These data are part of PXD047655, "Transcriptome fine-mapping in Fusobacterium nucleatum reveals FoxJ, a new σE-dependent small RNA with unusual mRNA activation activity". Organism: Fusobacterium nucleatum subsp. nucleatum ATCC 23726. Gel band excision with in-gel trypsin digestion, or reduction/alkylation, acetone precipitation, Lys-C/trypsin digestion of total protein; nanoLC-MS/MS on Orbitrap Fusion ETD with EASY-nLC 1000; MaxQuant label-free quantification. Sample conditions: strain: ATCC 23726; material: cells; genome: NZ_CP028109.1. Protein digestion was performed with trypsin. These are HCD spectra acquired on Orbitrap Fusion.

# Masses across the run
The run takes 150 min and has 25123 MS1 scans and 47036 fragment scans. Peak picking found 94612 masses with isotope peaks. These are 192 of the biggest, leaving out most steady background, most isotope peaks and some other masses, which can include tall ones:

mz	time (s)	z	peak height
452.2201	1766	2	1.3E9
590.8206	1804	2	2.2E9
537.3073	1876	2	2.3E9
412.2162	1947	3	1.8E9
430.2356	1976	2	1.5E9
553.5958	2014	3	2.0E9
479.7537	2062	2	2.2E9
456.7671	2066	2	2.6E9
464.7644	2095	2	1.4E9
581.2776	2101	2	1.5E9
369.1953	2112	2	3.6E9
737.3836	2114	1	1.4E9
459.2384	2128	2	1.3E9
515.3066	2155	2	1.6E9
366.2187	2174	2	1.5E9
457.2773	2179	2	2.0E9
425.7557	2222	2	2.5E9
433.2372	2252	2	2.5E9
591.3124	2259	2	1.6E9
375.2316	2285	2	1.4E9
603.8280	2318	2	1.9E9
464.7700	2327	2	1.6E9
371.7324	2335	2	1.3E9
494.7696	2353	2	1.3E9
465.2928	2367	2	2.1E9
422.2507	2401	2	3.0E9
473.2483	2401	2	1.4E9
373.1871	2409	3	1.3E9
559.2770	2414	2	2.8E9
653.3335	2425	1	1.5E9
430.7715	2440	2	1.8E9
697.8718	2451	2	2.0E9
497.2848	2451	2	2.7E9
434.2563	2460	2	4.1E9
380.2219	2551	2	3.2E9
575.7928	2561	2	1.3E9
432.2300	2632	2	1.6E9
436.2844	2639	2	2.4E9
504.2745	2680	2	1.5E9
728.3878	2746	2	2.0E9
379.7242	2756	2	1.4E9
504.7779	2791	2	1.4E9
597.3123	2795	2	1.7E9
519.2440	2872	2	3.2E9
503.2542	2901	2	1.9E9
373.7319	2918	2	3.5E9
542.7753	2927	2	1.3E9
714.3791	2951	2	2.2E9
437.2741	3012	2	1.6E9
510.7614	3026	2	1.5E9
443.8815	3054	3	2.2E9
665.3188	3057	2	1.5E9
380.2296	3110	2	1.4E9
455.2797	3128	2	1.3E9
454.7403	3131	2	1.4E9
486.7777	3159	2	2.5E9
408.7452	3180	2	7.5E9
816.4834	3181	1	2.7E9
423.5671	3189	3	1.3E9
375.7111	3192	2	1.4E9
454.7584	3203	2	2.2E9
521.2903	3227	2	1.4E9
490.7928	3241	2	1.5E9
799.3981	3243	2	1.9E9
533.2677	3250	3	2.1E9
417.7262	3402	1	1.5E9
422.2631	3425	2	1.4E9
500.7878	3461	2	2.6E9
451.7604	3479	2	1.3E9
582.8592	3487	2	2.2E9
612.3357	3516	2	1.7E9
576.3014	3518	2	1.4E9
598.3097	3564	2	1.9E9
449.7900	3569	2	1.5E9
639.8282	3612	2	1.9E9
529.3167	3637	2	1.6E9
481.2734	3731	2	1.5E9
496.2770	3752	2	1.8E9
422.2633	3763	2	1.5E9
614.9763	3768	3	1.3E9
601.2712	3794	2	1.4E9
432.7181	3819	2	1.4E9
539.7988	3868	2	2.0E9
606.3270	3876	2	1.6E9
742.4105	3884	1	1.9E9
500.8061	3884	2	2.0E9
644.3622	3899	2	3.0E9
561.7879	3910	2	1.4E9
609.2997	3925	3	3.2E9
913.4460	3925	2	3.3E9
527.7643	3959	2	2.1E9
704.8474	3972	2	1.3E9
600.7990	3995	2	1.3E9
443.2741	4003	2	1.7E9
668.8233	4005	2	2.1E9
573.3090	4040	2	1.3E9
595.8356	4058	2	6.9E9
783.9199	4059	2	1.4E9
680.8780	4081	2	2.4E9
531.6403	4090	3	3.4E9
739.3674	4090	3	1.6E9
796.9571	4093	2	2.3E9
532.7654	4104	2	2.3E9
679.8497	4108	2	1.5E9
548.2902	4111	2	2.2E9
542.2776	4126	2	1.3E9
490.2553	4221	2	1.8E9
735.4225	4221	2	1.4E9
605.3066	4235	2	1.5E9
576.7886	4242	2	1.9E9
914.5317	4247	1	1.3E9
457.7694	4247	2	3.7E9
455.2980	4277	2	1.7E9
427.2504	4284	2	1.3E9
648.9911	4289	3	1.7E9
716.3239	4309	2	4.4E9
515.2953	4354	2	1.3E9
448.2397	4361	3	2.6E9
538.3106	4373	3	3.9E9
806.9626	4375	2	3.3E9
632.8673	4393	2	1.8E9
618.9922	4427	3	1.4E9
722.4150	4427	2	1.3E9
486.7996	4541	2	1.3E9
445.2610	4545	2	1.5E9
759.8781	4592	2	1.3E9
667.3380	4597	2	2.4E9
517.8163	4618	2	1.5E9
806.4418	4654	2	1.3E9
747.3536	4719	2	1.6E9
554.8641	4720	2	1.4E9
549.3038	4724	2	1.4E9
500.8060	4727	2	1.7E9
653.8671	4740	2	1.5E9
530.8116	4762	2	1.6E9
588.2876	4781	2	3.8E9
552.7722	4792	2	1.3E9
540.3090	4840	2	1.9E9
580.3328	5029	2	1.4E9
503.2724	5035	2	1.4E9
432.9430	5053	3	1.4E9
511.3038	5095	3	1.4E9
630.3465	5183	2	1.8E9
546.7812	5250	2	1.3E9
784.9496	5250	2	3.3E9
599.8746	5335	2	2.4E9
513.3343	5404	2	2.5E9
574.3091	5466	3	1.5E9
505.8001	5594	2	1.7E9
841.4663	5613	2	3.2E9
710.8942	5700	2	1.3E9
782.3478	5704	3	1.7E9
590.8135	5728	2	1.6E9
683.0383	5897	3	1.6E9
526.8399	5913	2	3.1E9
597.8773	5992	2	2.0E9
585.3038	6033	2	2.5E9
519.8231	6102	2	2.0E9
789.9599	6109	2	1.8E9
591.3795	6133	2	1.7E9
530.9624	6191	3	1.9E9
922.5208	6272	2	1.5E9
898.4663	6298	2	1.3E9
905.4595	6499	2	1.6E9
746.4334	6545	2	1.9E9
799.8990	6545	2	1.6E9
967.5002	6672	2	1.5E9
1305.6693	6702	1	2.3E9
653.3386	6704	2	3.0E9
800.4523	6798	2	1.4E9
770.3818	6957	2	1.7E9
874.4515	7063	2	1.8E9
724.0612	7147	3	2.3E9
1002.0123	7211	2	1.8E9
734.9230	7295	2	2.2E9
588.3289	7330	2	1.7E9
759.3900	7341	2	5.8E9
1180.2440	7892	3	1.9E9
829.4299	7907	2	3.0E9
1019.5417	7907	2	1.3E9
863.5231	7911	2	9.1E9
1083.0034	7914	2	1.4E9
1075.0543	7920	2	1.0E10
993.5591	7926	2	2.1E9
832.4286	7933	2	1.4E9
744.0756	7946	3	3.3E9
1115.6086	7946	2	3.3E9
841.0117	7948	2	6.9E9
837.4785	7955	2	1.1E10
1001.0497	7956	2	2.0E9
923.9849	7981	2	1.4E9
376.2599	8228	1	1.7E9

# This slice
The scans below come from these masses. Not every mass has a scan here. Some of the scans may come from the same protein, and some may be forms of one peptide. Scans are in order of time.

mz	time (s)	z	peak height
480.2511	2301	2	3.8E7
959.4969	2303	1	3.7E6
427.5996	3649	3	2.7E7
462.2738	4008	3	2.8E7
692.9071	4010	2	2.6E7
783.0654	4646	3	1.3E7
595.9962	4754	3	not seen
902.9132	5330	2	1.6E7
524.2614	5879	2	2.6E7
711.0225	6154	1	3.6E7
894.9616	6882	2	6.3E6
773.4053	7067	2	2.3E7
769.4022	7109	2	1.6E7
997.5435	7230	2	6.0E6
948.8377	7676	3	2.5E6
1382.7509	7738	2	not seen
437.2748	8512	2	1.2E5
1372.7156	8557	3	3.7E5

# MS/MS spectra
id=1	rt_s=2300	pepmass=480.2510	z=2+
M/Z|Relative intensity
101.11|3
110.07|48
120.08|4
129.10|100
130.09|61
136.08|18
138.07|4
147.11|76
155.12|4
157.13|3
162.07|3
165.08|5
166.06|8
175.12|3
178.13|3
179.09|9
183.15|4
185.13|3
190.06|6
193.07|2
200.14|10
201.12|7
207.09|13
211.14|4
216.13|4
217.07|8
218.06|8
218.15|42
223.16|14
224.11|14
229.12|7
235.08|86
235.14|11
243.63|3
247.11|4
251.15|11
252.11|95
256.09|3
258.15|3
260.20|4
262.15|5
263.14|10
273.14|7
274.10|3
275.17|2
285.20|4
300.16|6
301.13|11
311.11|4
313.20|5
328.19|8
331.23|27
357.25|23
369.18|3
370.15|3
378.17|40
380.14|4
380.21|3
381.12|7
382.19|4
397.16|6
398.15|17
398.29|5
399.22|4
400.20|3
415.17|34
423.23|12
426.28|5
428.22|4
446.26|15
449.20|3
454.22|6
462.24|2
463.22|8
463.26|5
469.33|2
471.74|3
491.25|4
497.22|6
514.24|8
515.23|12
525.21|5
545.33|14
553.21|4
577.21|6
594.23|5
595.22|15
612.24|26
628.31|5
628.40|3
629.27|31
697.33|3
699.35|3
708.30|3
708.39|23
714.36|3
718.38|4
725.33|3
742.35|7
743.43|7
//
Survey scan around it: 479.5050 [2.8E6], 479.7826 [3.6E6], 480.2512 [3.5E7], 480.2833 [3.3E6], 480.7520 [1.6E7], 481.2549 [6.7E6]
Annotation:
101.11	Imm-K
110.07	Imm-H
129.10	y_1-H2O
130.09	y_1-NH3
136.08	Imm-Y
147.11	y_1
157.13	internal-LA-CO
185.13	internal-LA
200.14	y_2-H2O
201.12	y_2-NH3
218.15	y_2
224.11	a_2
229.12	internal-DL
235.08	b_2-NH3
235.14	internal-YV-CO
252.11	b_2
263.14	internal-YV
273.14	internal-HY-CO
300.16	internal-DLA
301.13	internal-HY
328.19	internal-VDL
331.23	y_3
378.17	internal-YVD
397.16	b_3-H2O
398.15	b_3-NH3
399.22	internal-VDLA
400.20	internal-HYV
415.17	b_3
423.23	y_7++
446.26	y_4
471.74	parent-NH3++
491.25	internal-YVDL
497.22	b_4-NH3
514.24	b_4
515.23	internal-HYVD
545.33	y_5
612.24	b_5-NH3
629.27	b_5
708.39	y_6
714.36	a_6
725.33	b_6-NH3
742.35	b_6
Interpretation: NHYVDLAK
Estimated probability: 0.99

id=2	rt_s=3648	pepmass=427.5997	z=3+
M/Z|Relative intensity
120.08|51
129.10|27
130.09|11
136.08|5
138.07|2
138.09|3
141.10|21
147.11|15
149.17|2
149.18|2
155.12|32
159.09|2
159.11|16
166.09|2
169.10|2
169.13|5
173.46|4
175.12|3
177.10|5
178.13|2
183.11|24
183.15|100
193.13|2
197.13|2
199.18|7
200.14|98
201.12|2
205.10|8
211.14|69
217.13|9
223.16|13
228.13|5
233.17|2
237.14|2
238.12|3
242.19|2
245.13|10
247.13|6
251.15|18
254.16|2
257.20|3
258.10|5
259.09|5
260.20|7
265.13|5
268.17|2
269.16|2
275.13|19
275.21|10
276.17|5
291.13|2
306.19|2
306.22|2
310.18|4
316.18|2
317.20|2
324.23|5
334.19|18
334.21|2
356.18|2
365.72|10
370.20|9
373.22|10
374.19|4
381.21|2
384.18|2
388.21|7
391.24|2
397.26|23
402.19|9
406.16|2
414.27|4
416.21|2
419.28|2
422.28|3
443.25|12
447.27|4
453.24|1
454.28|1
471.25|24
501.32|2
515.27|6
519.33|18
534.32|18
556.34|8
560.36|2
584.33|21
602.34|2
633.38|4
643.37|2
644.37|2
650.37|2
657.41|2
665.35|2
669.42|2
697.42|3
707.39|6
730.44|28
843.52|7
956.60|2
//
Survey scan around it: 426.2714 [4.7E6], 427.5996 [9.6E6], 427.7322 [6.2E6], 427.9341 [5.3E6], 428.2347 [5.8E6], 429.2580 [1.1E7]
Annotation:
129.10	y_1-H2O
130.09	y_1-NH3
147.11	y_1
200.14	a_2
228.13	b_2
242.19	y_2-H2O
260.20	y_2
317.20	y_5++
324.23	internal-IPI
334.19	internal-PVH
365.72	y_6++
374.19	internal-VHH
388.21	internal-HHI
397.26	y_3
447.27	internal-IPVH
471.25	internal-PVHH
534.32	y_4
584.33	internal-PVHHI
633.38	y_5
657.41	internal-PIIPVH
730.44	y_6
843.52	y_7
956.60	y_8
Interpretation: NIPIIPVHHIK
Estimated probability: 0.99

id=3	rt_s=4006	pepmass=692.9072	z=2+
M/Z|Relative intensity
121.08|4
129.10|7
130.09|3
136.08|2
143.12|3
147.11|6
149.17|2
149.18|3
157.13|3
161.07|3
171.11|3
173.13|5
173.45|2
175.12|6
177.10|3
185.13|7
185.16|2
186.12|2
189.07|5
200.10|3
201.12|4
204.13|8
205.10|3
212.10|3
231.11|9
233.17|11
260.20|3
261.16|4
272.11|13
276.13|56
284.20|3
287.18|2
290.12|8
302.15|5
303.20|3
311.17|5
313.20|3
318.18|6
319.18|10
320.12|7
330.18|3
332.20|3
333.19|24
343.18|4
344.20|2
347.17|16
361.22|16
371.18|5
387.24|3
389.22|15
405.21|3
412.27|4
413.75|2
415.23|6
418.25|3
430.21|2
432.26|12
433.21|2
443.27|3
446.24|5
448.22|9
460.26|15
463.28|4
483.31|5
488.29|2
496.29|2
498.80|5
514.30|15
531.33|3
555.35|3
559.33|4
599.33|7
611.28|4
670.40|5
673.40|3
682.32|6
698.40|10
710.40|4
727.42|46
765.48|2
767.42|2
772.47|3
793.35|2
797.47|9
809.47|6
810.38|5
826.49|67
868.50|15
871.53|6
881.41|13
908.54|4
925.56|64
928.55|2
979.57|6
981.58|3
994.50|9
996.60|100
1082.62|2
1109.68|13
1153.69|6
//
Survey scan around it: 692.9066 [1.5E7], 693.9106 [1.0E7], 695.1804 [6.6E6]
Annotation:
129.10	y_1-H2O
130.09	y_1-NH3
143.12	internal-AV-CO
147.11	y_1
157.13	internal-IA-CO
171.11	internal-AV
177.10	internal-GF-CO
185.13	internal-IA
186.12	y_2-H2O
204.13	y_2
205.10	internal-GF
212.10	internal-PN
233.17	internal-FI-CO
261.16	internal-FI
276.13	b_3
284.20	internal-IAV
303.20	y_3
311.17	internal-PNV
313.20	internal-VGR
318.18	internal-GFI
332.20	internal-FIA
361.22	a_4
389.22	b_4
412.27	internal-VVGR
413.75	y_8++
432.26	a_5
460.26	b_5
463.28	y_9++
498.80	y_10++
514.30	y_5
531.33	a_6
555.35	y_11++
559.33	b_6
670.40	y_6
710.40	y_7-NH3
727.42	y_7
809.47	y_8-NH3
826.49	y_8
908.54	y_9-NH3
925.56	y_9
979.57	y_10-NH3
996.60	y_10
1082.62	b_11
1109.68	y_11
Interpretation: AGFIAVVGRPNVGK
Estimated probability: 0.99

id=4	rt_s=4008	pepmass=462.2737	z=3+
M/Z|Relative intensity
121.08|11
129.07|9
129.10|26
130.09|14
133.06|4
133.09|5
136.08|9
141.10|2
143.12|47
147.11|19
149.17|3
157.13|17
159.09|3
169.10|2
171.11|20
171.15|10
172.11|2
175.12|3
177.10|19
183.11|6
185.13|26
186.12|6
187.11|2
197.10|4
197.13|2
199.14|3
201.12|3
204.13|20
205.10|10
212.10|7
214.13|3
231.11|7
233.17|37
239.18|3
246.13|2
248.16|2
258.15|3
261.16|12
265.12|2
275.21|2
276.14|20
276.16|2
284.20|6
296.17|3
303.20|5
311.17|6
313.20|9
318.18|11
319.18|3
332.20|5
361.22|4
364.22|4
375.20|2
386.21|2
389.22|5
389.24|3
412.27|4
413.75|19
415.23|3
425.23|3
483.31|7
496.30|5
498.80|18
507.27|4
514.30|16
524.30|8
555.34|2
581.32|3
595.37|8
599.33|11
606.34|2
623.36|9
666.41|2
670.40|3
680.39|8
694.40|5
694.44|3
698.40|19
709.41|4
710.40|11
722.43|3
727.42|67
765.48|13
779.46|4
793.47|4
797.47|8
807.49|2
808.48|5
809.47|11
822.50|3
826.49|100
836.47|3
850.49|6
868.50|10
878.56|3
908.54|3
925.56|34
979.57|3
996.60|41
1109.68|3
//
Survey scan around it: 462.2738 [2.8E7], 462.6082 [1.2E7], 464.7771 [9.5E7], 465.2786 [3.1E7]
The same neutral mass as scan 3, at another charge and at about the same time. Shared peaks include scan 3's y_7, y_8, y_8++, y_9, y_10, y_10++, y_11 and y_11++.
Annotation:
129.07	b_2
129.10	y_1-H2O
130.09	y_1-NH3
143.12	internal-AV-CO
147.11	y_1
157.13	internal-IA-CO
171.11	internal-AV
171.15	internal-VV-CO
177.10	internal-GF-CO
185.13	internal-IA
186.12	y_2-H2O
187.11	y_2-NH3
199.14	internal-VV
204.13	y_2
205.10	internal-GF
212.10	internal-PN
214.13	internal-GR
233.17	internal-FI-CO
261.16	internal-FI
276.14	b_3
284.20	internal-IAV
303.20	y_3
311.17	internal-PNV
313.20	internal-VGR
318.18	internal-GFI
332.20	internal-FIA
361.22	a_4
364.22	y_7++
389.22	b_4
412.27	internal-VVGR
413.75	y_8++
425.23	internal-GRPN
498.80	y_10++
514.30	y_5
555.34	y_11++
670.40	y_6
710.40	y_7-NH3
727.42	y_7
809.47	y_8-NH3
826.49	y_8
908.54	y_9-NH3
925.56	y_9
979.57	y_10-NH3
996.60	y_10
1109.68	y_11
Interpretation: AGFIAVVGRPNVGK
Estimated probability: 0.99

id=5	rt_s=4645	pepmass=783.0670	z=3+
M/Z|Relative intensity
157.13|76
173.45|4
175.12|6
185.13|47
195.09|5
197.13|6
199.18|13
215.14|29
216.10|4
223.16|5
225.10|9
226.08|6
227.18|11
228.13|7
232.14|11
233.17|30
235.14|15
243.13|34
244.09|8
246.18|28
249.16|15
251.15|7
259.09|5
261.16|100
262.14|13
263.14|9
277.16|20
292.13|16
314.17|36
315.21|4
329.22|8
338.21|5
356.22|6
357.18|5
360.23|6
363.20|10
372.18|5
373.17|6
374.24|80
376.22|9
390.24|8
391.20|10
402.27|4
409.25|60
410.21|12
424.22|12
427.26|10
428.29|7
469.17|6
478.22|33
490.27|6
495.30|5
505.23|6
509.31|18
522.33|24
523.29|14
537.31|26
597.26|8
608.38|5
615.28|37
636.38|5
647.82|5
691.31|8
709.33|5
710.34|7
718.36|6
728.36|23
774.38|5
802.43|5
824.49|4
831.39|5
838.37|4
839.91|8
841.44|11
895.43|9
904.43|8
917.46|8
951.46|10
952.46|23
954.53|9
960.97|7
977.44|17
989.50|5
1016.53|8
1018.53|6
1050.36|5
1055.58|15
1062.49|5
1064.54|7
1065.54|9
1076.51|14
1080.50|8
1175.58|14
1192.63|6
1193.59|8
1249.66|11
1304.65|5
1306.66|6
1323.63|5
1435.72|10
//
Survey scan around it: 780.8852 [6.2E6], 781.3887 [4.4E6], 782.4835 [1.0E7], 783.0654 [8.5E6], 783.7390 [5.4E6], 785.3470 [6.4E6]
Annotation:
157.13	a_2
185.13	b_2
226.08	internal-GEG-H2O
244.09	internal-GEG
262.14	y_2
314.17	b_3
338.21	internal-IEL-H2O
356.22	internal-IEL
357.18	internal-LEN
373.17	y_3-H2O
409.25	b_4-H2O
427.26	b_4
469.17	internal-HSED
478.22	y_4
522.33	b_5-H2O
597.26	y_5-H2O
615.28	y_5
710.34	y_6-H2O
718.36	y_13++
728.36	y_6
831.39	y_15-NH3++
839.91	y_15++
841.44	y_7
904.43	y_16++
952.46	b_9-NH3
954.53	y_8
960.97	y_17++
1055.58	y_9
1192.63	y_10
1249.66	y_11
1435.72	y_13
Interpretation: AIELLENEGEGHTLIIHSEDK
Estimated probability: 0.99

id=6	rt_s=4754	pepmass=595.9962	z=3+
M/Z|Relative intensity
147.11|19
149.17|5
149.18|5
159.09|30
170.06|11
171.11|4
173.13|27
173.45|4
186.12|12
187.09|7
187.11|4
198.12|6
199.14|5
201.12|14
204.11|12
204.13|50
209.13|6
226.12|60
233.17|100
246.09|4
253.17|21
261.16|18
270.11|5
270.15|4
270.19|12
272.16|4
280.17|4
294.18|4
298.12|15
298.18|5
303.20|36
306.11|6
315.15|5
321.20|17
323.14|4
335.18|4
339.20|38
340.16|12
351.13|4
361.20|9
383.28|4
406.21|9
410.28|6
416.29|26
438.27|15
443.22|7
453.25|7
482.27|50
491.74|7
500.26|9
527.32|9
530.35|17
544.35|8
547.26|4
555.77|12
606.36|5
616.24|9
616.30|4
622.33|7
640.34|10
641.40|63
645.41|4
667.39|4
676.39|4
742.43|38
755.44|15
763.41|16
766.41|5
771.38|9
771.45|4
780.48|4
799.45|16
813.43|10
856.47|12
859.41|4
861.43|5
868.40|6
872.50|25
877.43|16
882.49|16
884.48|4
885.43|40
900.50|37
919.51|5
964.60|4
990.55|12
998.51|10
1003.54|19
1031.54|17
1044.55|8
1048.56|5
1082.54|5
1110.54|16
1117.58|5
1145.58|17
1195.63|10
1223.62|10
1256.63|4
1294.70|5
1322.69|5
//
Annotation:
147.11	y_1
186.12	y_2-H2O
187.11	y_2-NH3
198.12	internal-PQ-CO
204.13	y_2
226.12	internal-PQ
233.17	a_2
246.09	internal-MN
261.16	b_2
270.11	internal-PN[+0.9840]G
270.19	internal-LR
303.20	y_3
321.20	y_6++
339.20	internal-PQI
340.16	internal-NPQ
383.28	internal-ILR
416.29	y_4
438.27	internal-PQIV
453.25	internal-NPQI
482.27	internal-LRPN[+0.9840]
527.32	y_5-NH3
530.35	b_4
544.35	y_5
616.24	internal-PN[+0.9840]GTMN
641.40	y_6
742.43	b_6
755.44	y_7
763.41	y_14++
771.45	a_7
799.45	b_7
872.50	a_8
882.49	b_8-H2O
900.50	b_8
1003.54	a_9
1031.54	b_9
1044.55	y_10
1117.58	a_10
1145.58	b_10
1256.63	y_12
Interpretation: FILRPN[+0.9840]GTMNPQIVGK
Estimated probability: 0.98

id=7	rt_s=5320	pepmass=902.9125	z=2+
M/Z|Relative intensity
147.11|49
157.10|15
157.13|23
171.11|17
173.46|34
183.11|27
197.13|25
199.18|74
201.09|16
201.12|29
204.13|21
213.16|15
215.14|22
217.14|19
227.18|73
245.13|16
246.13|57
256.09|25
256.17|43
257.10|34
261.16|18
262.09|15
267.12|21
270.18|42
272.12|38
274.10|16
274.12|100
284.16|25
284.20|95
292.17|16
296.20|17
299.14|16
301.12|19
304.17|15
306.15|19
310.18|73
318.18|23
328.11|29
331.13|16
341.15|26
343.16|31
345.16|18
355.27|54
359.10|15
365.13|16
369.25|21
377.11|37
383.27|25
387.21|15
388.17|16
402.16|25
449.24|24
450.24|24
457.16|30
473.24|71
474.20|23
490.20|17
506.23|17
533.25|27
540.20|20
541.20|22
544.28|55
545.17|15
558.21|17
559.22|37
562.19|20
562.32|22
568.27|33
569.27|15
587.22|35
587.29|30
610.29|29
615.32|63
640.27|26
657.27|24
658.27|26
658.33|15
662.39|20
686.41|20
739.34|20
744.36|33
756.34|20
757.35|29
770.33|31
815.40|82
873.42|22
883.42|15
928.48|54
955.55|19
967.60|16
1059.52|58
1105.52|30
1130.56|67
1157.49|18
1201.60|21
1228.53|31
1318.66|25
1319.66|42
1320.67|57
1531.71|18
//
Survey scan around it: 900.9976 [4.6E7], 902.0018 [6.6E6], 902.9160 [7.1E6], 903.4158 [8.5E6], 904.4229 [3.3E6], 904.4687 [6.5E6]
Annotation:
147.11	y_1
246.13	a_2
272.12	internal-AEA
274.12	b_2
292.17	y_2-H2O
301.12	internal-DNA
306.15	internal-AAY
310.18	y_2
331.13	internal-TDN
343.16	internal-AEAA
359.10	internal-C[+57.0215]TD-H2O
377.11	internal-C[+57.0215]TD
387.21	internal-AAMI
388.17	internal-NAAM
402.16	internal-TDNA
473.24	y_3
490.20	b_4
544.28	y_4
587.22	b_5-NH3
615.32	y_5
657.27	b_6-H2O
658.33	y_12++
744.36	y_6
815.40	y_7
928.48	y_8
1059.52	y_9
1130.56	y_10
1201.60	y_11
1531.71	y_14
Interpretation: LC[+57.0215]TDNAAMIAEAAYYK
Estimated probability: 0.99

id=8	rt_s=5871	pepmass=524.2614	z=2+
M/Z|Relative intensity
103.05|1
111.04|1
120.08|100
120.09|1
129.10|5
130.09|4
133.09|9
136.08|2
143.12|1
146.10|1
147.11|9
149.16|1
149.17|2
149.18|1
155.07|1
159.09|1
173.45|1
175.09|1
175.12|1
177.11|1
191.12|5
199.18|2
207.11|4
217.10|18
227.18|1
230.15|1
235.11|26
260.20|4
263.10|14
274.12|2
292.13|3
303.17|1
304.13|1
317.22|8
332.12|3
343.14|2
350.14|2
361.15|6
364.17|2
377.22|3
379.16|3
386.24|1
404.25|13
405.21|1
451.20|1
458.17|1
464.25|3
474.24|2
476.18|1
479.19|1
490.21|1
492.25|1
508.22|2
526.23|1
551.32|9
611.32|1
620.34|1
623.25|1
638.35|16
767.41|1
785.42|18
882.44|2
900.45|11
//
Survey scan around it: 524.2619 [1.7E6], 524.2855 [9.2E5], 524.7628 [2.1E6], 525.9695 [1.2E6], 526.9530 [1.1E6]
Annotation:
120.08	Imm-F
129.10	y_1-H2O
130.09	y_1-NH3
147.11	y_1
235.11	a_2
260.20	y_2
263.10	b_2
274.12	internal-FSG-H2O
292.13	internal-FSG
317.22	y_3
332.12	internal-DFS-H2O
350.14	internal-DFS
379.16	internal-SFSG
386.24	y_4-H2O
404.25	y_4
405.21	internal-FSGI
479.19	b_4-H2O
551.32	y_5
620.34	y_6-H2O
638.35	y_6
767.41	y_7-H2O
785.42	y_7
882.44	y_8-H2O
900.45	y_8
Interpretation: FDFSFSGIK
Estimated probability: 0.99

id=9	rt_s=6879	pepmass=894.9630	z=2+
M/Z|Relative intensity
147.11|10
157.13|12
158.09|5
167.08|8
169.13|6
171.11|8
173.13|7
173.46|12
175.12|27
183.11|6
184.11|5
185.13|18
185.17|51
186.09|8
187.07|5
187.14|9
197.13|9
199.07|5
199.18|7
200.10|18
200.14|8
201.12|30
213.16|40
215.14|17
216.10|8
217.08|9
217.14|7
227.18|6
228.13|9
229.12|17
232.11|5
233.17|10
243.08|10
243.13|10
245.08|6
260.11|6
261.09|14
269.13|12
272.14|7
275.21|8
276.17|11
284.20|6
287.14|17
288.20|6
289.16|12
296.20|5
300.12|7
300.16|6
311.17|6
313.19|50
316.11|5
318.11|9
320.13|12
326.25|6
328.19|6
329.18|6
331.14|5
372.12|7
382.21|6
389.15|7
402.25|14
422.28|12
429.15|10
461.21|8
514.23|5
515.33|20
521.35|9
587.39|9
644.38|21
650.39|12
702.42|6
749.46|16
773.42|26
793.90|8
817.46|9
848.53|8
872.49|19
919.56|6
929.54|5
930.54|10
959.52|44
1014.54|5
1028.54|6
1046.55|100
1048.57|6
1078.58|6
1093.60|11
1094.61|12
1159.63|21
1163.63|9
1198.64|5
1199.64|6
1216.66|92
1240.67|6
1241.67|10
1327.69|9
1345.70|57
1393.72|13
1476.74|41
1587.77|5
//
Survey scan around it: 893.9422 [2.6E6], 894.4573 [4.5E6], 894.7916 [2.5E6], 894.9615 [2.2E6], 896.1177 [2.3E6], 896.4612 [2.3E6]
Annotation:
157.13	a_2
158.09	y_1-NH3
171.11	internal-GL
173.13	internal-LS-CO
175.12	y_1
183.11	internal-LS-H2O
185.13	b_2
187.07	internal-EG
199.18	internal-LL-CO
200.10	internal-AQ
200.14	internal-LN-CO
201.12	internal-LS
215.14	internal-EL-CO
227.18	internal-LL
228.13	internal-LN
229.12	internal-VE
232.11	internal-QM-CO
243.08	internal-ME-H2O
243.13	internal-EL
260.11	internal-QM
261.09	internal-ME
272.14	y_2-NH3
289.16	y_2
300.16	internal-EGL
313.19	b_3
318.11	internal-MEG
331.14	internal-AQM
389.15	internal-QME
402.25	y_3
515.33	y_4
644.38	y_5
773.42	y_6
793.90	y_14-H2O++
872.49	y_7
959.52	y_8
1028.54	y_9-H2O
1046.55	y_9
1159.63	y_10
1198.64	y_11-H2O
1199.64	y_11-NH3
1216.66	y_11
1327.69	y_12-H2O
1345.70	y_12
1476.74	y_13
1587.77	y_14-NH3
Interpretation: IAQMEGLSSVEELLNR
Estimated probability: 0.99

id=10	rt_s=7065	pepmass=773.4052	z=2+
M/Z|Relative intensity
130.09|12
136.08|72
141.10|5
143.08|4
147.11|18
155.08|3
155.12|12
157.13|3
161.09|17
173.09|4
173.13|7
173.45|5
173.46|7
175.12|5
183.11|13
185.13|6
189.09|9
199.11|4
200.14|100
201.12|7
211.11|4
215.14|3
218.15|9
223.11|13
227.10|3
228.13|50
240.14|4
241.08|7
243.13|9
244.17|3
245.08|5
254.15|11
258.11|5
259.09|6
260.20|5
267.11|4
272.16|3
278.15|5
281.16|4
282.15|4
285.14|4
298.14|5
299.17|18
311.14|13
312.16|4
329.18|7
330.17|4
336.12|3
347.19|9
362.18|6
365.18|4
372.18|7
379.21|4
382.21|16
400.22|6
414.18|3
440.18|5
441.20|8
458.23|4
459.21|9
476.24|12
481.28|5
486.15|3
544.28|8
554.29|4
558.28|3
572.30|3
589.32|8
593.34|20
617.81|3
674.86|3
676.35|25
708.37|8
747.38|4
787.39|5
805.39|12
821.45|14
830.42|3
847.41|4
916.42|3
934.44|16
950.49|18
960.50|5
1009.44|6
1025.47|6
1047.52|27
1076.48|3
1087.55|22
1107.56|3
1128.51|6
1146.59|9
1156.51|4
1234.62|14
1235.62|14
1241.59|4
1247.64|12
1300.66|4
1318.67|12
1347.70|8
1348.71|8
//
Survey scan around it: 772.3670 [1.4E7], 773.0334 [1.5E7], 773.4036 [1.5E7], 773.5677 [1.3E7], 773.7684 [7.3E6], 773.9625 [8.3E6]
Annotation:
130.09	y_1-NH3
147.11	y_1
155.08	internal-AT-H2O
157.13	internal-IA-CO
173.09	internal-AT
185.13	internal-IA
200.14	a_2
201.12	y_2-NH3
211.11	b_2-NH3
215.14	internal-LE-CO
218.15	y_2
228.13	b_2
241.08	internal-EE-H2O
243.13	internal-LE
254.15	internal-ATV-H2O
259.09	internal-EE
272.16	internal-ATV
281.16	b_3-H2O
282.15	b_3-NH3
299.17	b_3
329.18	y_3-H2O
330.17	y_3-NH3
347.19	y_3
372.18	internal-LEE
382.21	b_4-H2O
400.22	b_4
458.23	y_4-H2O
459.21	y_4-NH3
476.24	y_4
481.28	b_5-H2O
572.30	y_5-NH3
589.32	y_5
676.35	y_6
787.39	y_7-H2O
805.39	y_7
916.42	y_8-H2O
934.44	y_8
1047.52	y_9
1146.59	y_10
1247.64	y_11
1300.66	y_12-H2O
1318.67	y_12
Interpretation: NIATVLEESLEEAK
Estimated probability: 0.99

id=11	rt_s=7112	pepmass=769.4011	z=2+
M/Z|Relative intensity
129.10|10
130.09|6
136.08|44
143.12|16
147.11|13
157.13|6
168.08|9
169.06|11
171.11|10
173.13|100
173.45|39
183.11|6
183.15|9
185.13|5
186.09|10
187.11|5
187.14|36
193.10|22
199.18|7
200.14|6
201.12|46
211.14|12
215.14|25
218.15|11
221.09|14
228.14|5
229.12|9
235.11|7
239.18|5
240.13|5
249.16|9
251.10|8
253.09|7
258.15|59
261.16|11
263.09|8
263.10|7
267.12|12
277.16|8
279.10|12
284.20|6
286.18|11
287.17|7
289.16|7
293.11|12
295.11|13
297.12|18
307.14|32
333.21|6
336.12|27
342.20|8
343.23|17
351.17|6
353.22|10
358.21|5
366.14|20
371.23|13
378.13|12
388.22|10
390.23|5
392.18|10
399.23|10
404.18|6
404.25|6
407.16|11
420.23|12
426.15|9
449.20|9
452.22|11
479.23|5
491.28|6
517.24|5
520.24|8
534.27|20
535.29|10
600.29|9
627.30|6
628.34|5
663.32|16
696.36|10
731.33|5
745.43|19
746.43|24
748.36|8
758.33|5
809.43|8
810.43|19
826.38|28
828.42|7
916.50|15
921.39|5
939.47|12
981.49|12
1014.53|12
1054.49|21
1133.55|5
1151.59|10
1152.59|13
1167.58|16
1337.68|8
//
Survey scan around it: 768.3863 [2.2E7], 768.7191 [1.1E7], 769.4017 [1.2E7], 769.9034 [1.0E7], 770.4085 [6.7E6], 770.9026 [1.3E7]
Annotation:
129.10	y_1-H2O
130.09	y_1-NH3
136.08	Imm-Y
147.11	y_1
173.13	a_2
183.11	b_2-H2O
201.12	b_2
240.13	b_3-H2O
258.15	b_3
284.20	internal-IGL
307.14	y_2
342.20	internal-LLD
343.23	a_4
353.22	b_4-H2O
371.23	b_4
392.18	internal-DIY
399.23	internal-GLLD
407.16	internal-YEN
420.23	y_3
517.24	y_4-NH3
520.24	internal-IYEN
534.27	y_4
663.32	y_5
826.38	y_6
939.47	y_7
1054.49	y_8
1167.58	y_9
1337.68	y_11
Interpretation: SIGLLDIYENLC[+57.0215]K
Estimated probability: 0.99

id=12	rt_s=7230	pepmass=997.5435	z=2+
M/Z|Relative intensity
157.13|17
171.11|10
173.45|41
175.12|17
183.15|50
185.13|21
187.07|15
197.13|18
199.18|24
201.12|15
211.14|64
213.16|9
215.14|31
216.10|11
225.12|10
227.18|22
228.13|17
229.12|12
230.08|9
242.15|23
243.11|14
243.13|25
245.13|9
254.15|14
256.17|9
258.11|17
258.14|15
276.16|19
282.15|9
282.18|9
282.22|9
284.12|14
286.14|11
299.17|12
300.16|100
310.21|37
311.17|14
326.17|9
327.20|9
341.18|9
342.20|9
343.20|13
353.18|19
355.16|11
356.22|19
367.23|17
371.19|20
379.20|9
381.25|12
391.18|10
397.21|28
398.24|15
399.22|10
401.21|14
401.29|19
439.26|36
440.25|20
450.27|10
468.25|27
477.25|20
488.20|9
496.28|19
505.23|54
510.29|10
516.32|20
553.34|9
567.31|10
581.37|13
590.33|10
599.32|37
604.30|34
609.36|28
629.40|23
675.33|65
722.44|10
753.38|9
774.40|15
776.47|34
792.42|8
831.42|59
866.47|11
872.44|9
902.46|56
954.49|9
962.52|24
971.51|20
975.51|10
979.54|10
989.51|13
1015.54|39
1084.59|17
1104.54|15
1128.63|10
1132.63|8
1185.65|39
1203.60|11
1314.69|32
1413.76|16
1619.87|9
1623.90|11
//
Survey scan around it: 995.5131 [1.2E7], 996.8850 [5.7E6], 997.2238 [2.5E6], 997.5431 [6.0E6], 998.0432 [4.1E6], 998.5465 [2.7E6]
Annotation:
157.13	a_2
185.13	b_2
228.13	internal-AGV
242.15	internal-IAG
258.11	internal-ADA
258.14	y_2-H2O
276.16	y_2
282.15	b_3-H2O
282.18	internal-APL
284.12	internal-DAP
286.14	internal-VEG
299.17	internal-AGVA
300.16	b_3
310.21	internal-PLV
327.20	internal-GVAV
342.20	internal-LVE
343.20	a_4
353.18	b_4-H2O
355.16	internal-ADAP
371.19	b_4
381.25	internal-APLV
391.18	y_3
397.21	internal-DAPL
399.22	internal-LVEG
439.26	internal-PLVE
440.25	a_5
468.25	b_5
488.20	y_4-NH3
496.28	internal-PLVEG
505.23	y_4
604.30	y_5
609.36	internal-PLVEGL
675.33	y_6
774.40	y_7
831.42	y_8
866.47	b_9
902.46	y_9
979.54	b_10
1015.54	y_10
1128.63	y_11
1185.65	y_12
1314.69	y_13
1413.76	y_14
1623.90	y_16
Interpretation: IADAPLVEGLIAGVAVNDEK
Estimated probability: 0.99

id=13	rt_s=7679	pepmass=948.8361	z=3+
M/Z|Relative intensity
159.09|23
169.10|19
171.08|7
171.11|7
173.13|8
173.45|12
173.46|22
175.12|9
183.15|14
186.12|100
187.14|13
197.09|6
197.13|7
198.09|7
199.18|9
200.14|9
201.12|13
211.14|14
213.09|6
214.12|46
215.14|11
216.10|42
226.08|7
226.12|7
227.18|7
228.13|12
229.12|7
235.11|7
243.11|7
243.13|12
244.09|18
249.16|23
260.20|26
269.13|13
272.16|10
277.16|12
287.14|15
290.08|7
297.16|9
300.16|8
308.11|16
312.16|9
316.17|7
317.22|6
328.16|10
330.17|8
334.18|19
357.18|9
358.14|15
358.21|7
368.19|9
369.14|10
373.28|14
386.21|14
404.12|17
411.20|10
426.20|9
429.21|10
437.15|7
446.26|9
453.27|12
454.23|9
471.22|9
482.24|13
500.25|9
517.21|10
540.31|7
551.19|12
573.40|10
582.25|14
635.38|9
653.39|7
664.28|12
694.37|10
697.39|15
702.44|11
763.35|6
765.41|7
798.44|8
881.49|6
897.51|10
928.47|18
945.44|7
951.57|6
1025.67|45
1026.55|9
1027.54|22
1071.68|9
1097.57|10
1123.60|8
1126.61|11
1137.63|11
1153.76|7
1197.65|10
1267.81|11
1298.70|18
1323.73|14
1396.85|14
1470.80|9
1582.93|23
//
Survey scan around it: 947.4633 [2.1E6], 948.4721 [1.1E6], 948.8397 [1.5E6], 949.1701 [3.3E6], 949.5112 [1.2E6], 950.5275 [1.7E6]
Annotation:
159.09	Imm-W
186.12	a_2
187.14	y_3++
197.09	b_2-NH3
214.12	b_2
260.20	y_2
269.13	internal-NTA-H2O
272.16	internal-TAV
287.14	internal-NTA
312.16	internal-IES-H2O
328.16	b_3
330.17	internal-IES
357.18	internal-ENI
373.28	y_3
386.21	internal-VNTA
404.12	internal-C[+57.0215]EN
411.20	b_4-H2O
429.21	b_4
437.15	internal-FC[+57.0215]E
453.27	internal-PLIE
482.24	b_5-H2O
500.25	b_5
517.21	internal-C[+57.0215]ENI
540.31	internal-PLIES
551.19	internal-FC[+57.0215]EN
573.40	y_5
653.39	internal-PLIESI
702.44	y_6
1025.67	y_9
1123.60	y_18++
1153.76	y_10
1267.81	y_11
1396.85	y_12
1582.93	y_13
Interpretation: NVNTAVFC[+57.0215]ENIWENKPLIESIILK
Estimated probability: 0.50
Next best: NVNTAVFC[+57.0215]ENIWENKPLIESILLK [0.50]
These differ only by I and L, which have the same mass.

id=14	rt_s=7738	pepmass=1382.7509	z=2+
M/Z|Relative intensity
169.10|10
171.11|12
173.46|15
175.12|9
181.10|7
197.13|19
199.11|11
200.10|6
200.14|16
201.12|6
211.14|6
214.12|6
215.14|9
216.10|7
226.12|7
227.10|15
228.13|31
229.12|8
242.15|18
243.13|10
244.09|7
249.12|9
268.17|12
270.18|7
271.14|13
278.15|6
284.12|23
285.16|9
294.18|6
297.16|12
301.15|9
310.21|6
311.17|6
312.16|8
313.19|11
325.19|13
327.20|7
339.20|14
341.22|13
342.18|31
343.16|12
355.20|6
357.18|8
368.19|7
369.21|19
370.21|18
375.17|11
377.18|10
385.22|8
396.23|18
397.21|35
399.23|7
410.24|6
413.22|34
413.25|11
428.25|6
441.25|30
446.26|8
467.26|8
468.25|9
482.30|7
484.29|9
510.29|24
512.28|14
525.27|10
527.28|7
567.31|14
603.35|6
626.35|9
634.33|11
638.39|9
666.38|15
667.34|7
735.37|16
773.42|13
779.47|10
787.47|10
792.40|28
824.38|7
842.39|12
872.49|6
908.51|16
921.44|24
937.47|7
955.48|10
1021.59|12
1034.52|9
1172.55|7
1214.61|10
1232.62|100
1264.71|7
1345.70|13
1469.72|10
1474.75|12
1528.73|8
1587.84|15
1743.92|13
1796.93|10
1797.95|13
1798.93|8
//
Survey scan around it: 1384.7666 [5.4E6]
Annotation:
200.10	internal-AAG
226.12	internal-GAP
242.15	b_3
270.18	internal-IGV
271.14	internal-AAGA
278.15	y_2
284.12	internal-PEG
297.16	internal-AGAP
313.19	b_4
341.22	internal-GLIG
357.18	internal-NEL
397.21	internal-PEGL
399.23	internal-GVIE
413.25	a_6
441.25	b_6
484.29	a_7
510.29	internal-PEGLI
512.28	b_7
567.31	internal-PEGLIG
634.33	y_5
735.37	y_6
792.40	y_7
921.44	y_8
1034.52	y_9
1214.61	y_11-H2O
1232.62	y_11
1345.70	y_12
1474.75	y_13
1587.84	y_14
1743.92	y_16
Interpretation: AAVAAGAPEGLIGVIEIPTIEGTNELMK
Estimated probability: 0.99

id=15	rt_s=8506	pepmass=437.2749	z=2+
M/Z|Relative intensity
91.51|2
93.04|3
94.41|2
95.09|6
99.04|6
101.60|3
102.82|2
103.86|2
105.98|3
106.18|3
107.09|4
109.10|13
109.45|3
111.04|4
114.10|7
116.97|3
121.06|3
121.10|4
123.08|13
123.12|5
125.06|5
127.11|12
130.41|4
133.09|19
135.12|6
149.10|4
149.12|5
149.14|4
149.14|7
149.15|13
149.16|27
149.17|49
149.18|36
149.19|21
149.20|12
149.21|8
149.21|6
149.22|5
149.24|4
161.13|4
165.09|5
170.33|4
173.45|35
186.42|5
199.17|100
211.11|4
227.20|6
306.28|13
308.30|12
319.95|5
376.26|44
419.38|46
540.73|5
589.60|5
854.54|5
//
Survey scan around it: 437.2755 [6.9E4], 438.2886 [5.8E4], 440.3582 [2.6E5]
Annotation: none made
Interpretation: unknown

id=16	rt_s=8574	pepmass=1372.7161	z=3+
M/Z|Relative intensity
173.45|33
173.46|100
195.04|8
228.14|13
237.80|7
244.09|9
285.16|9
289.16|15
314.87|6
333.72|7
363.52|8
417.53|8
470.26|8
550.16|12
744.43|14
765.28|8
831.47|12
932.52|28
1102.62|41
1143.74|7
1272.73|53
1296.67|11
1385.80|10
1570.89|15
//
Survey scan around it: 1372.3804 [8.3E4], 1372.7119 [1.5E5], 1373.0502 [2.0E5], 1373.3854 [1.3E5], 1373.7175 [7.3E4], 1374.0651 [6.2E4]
Annotation: none made
Interpretation: no peptide assigned

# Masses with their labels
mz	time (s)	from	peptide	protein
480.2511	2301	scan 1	NHYVDLAK	Acetaldehyde dehydrogenase (Acetylating) (D5RF33)
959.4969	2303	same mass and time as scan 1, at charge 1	NHYVDLAK	Acetaldehyde dehydrogenase (Acetylating) (D5RF33)
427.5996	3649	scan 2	NIPIIPVHHIK	tsaD
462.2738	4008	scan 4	AGFIAVVGRPNVGK	era
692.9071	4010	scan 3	AGFIAVVGRPNVGK	era
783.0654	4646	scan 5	AIELLENEGEGHTLIIHSEDK	Acetaldehyde dehydrogenase (Acetylating) (D5RF33)
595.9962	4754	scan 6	FILRPN[+0.9840]GTMNPQIVGK	Acetaldehyde dehydrogenase (Acetylating) (D5RF33)
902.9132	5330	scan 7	LC[+57.0215]TDNAAMIAEAAYYK	tsaD
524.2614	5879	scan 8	FDFSFSGIK	tsaD
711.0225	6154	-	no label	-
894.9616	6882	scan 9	IAQMEGLSSVEELLNR	RCK N-terminal domain-containing protein (D5RBL8)
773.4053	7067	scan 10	NIATVLEESLEEAK	tsaD
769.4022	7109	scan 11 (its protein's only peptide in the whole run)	SIGLLDIYENLC[+57.0215]K	xerD (rests on one peptide)
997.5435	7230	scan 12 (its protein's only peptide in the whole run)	IADAPLVEGLIAGVAVNDEK	phosphoenolpyruvate--glycerone phosphotransferase (D5RCT5) (rests on one peptide)
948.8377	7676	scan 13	NVNTAVFC[+57.0215]ENIWENKPLIESIILK (I or L uncertain)	RCK N-terminal domain-containing protein (D5RBL8)
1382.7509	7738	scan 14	AAVAAGAPEGLIGVIEIPTIEGTNELMK	Acetaldehyde dehydrogenase (Acetylating) (D5RF33)
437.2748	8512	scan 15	no label	-
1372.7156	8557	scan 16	no label	-

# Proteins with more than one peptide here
- Scans 1, 5, 6 and 14: 4 peptides of Acetaldehyde dehydrogenase (Acetylating) (HMPREF0397_1819, D5RF33). These scans cover residues 46-53, 156-183, 285-300 and 357-377 of its 480 residues.
- Scans 2, 7, 8 and 10: 4 peptides of tRNA N6-adenosine threonylcarbamoyltransferase (tsaD, Q8RFX8). These scans cover residues 54-67, 103-113, 204-212 and 296-311 of its 341 residues.
- Scans 9 and 13: 2 peptides of RCK N-terminal domain-containing protein (HMPREF0397_0603, D5RBL8). These scans cover residues 410-433 and 517-532 of its 618 residues.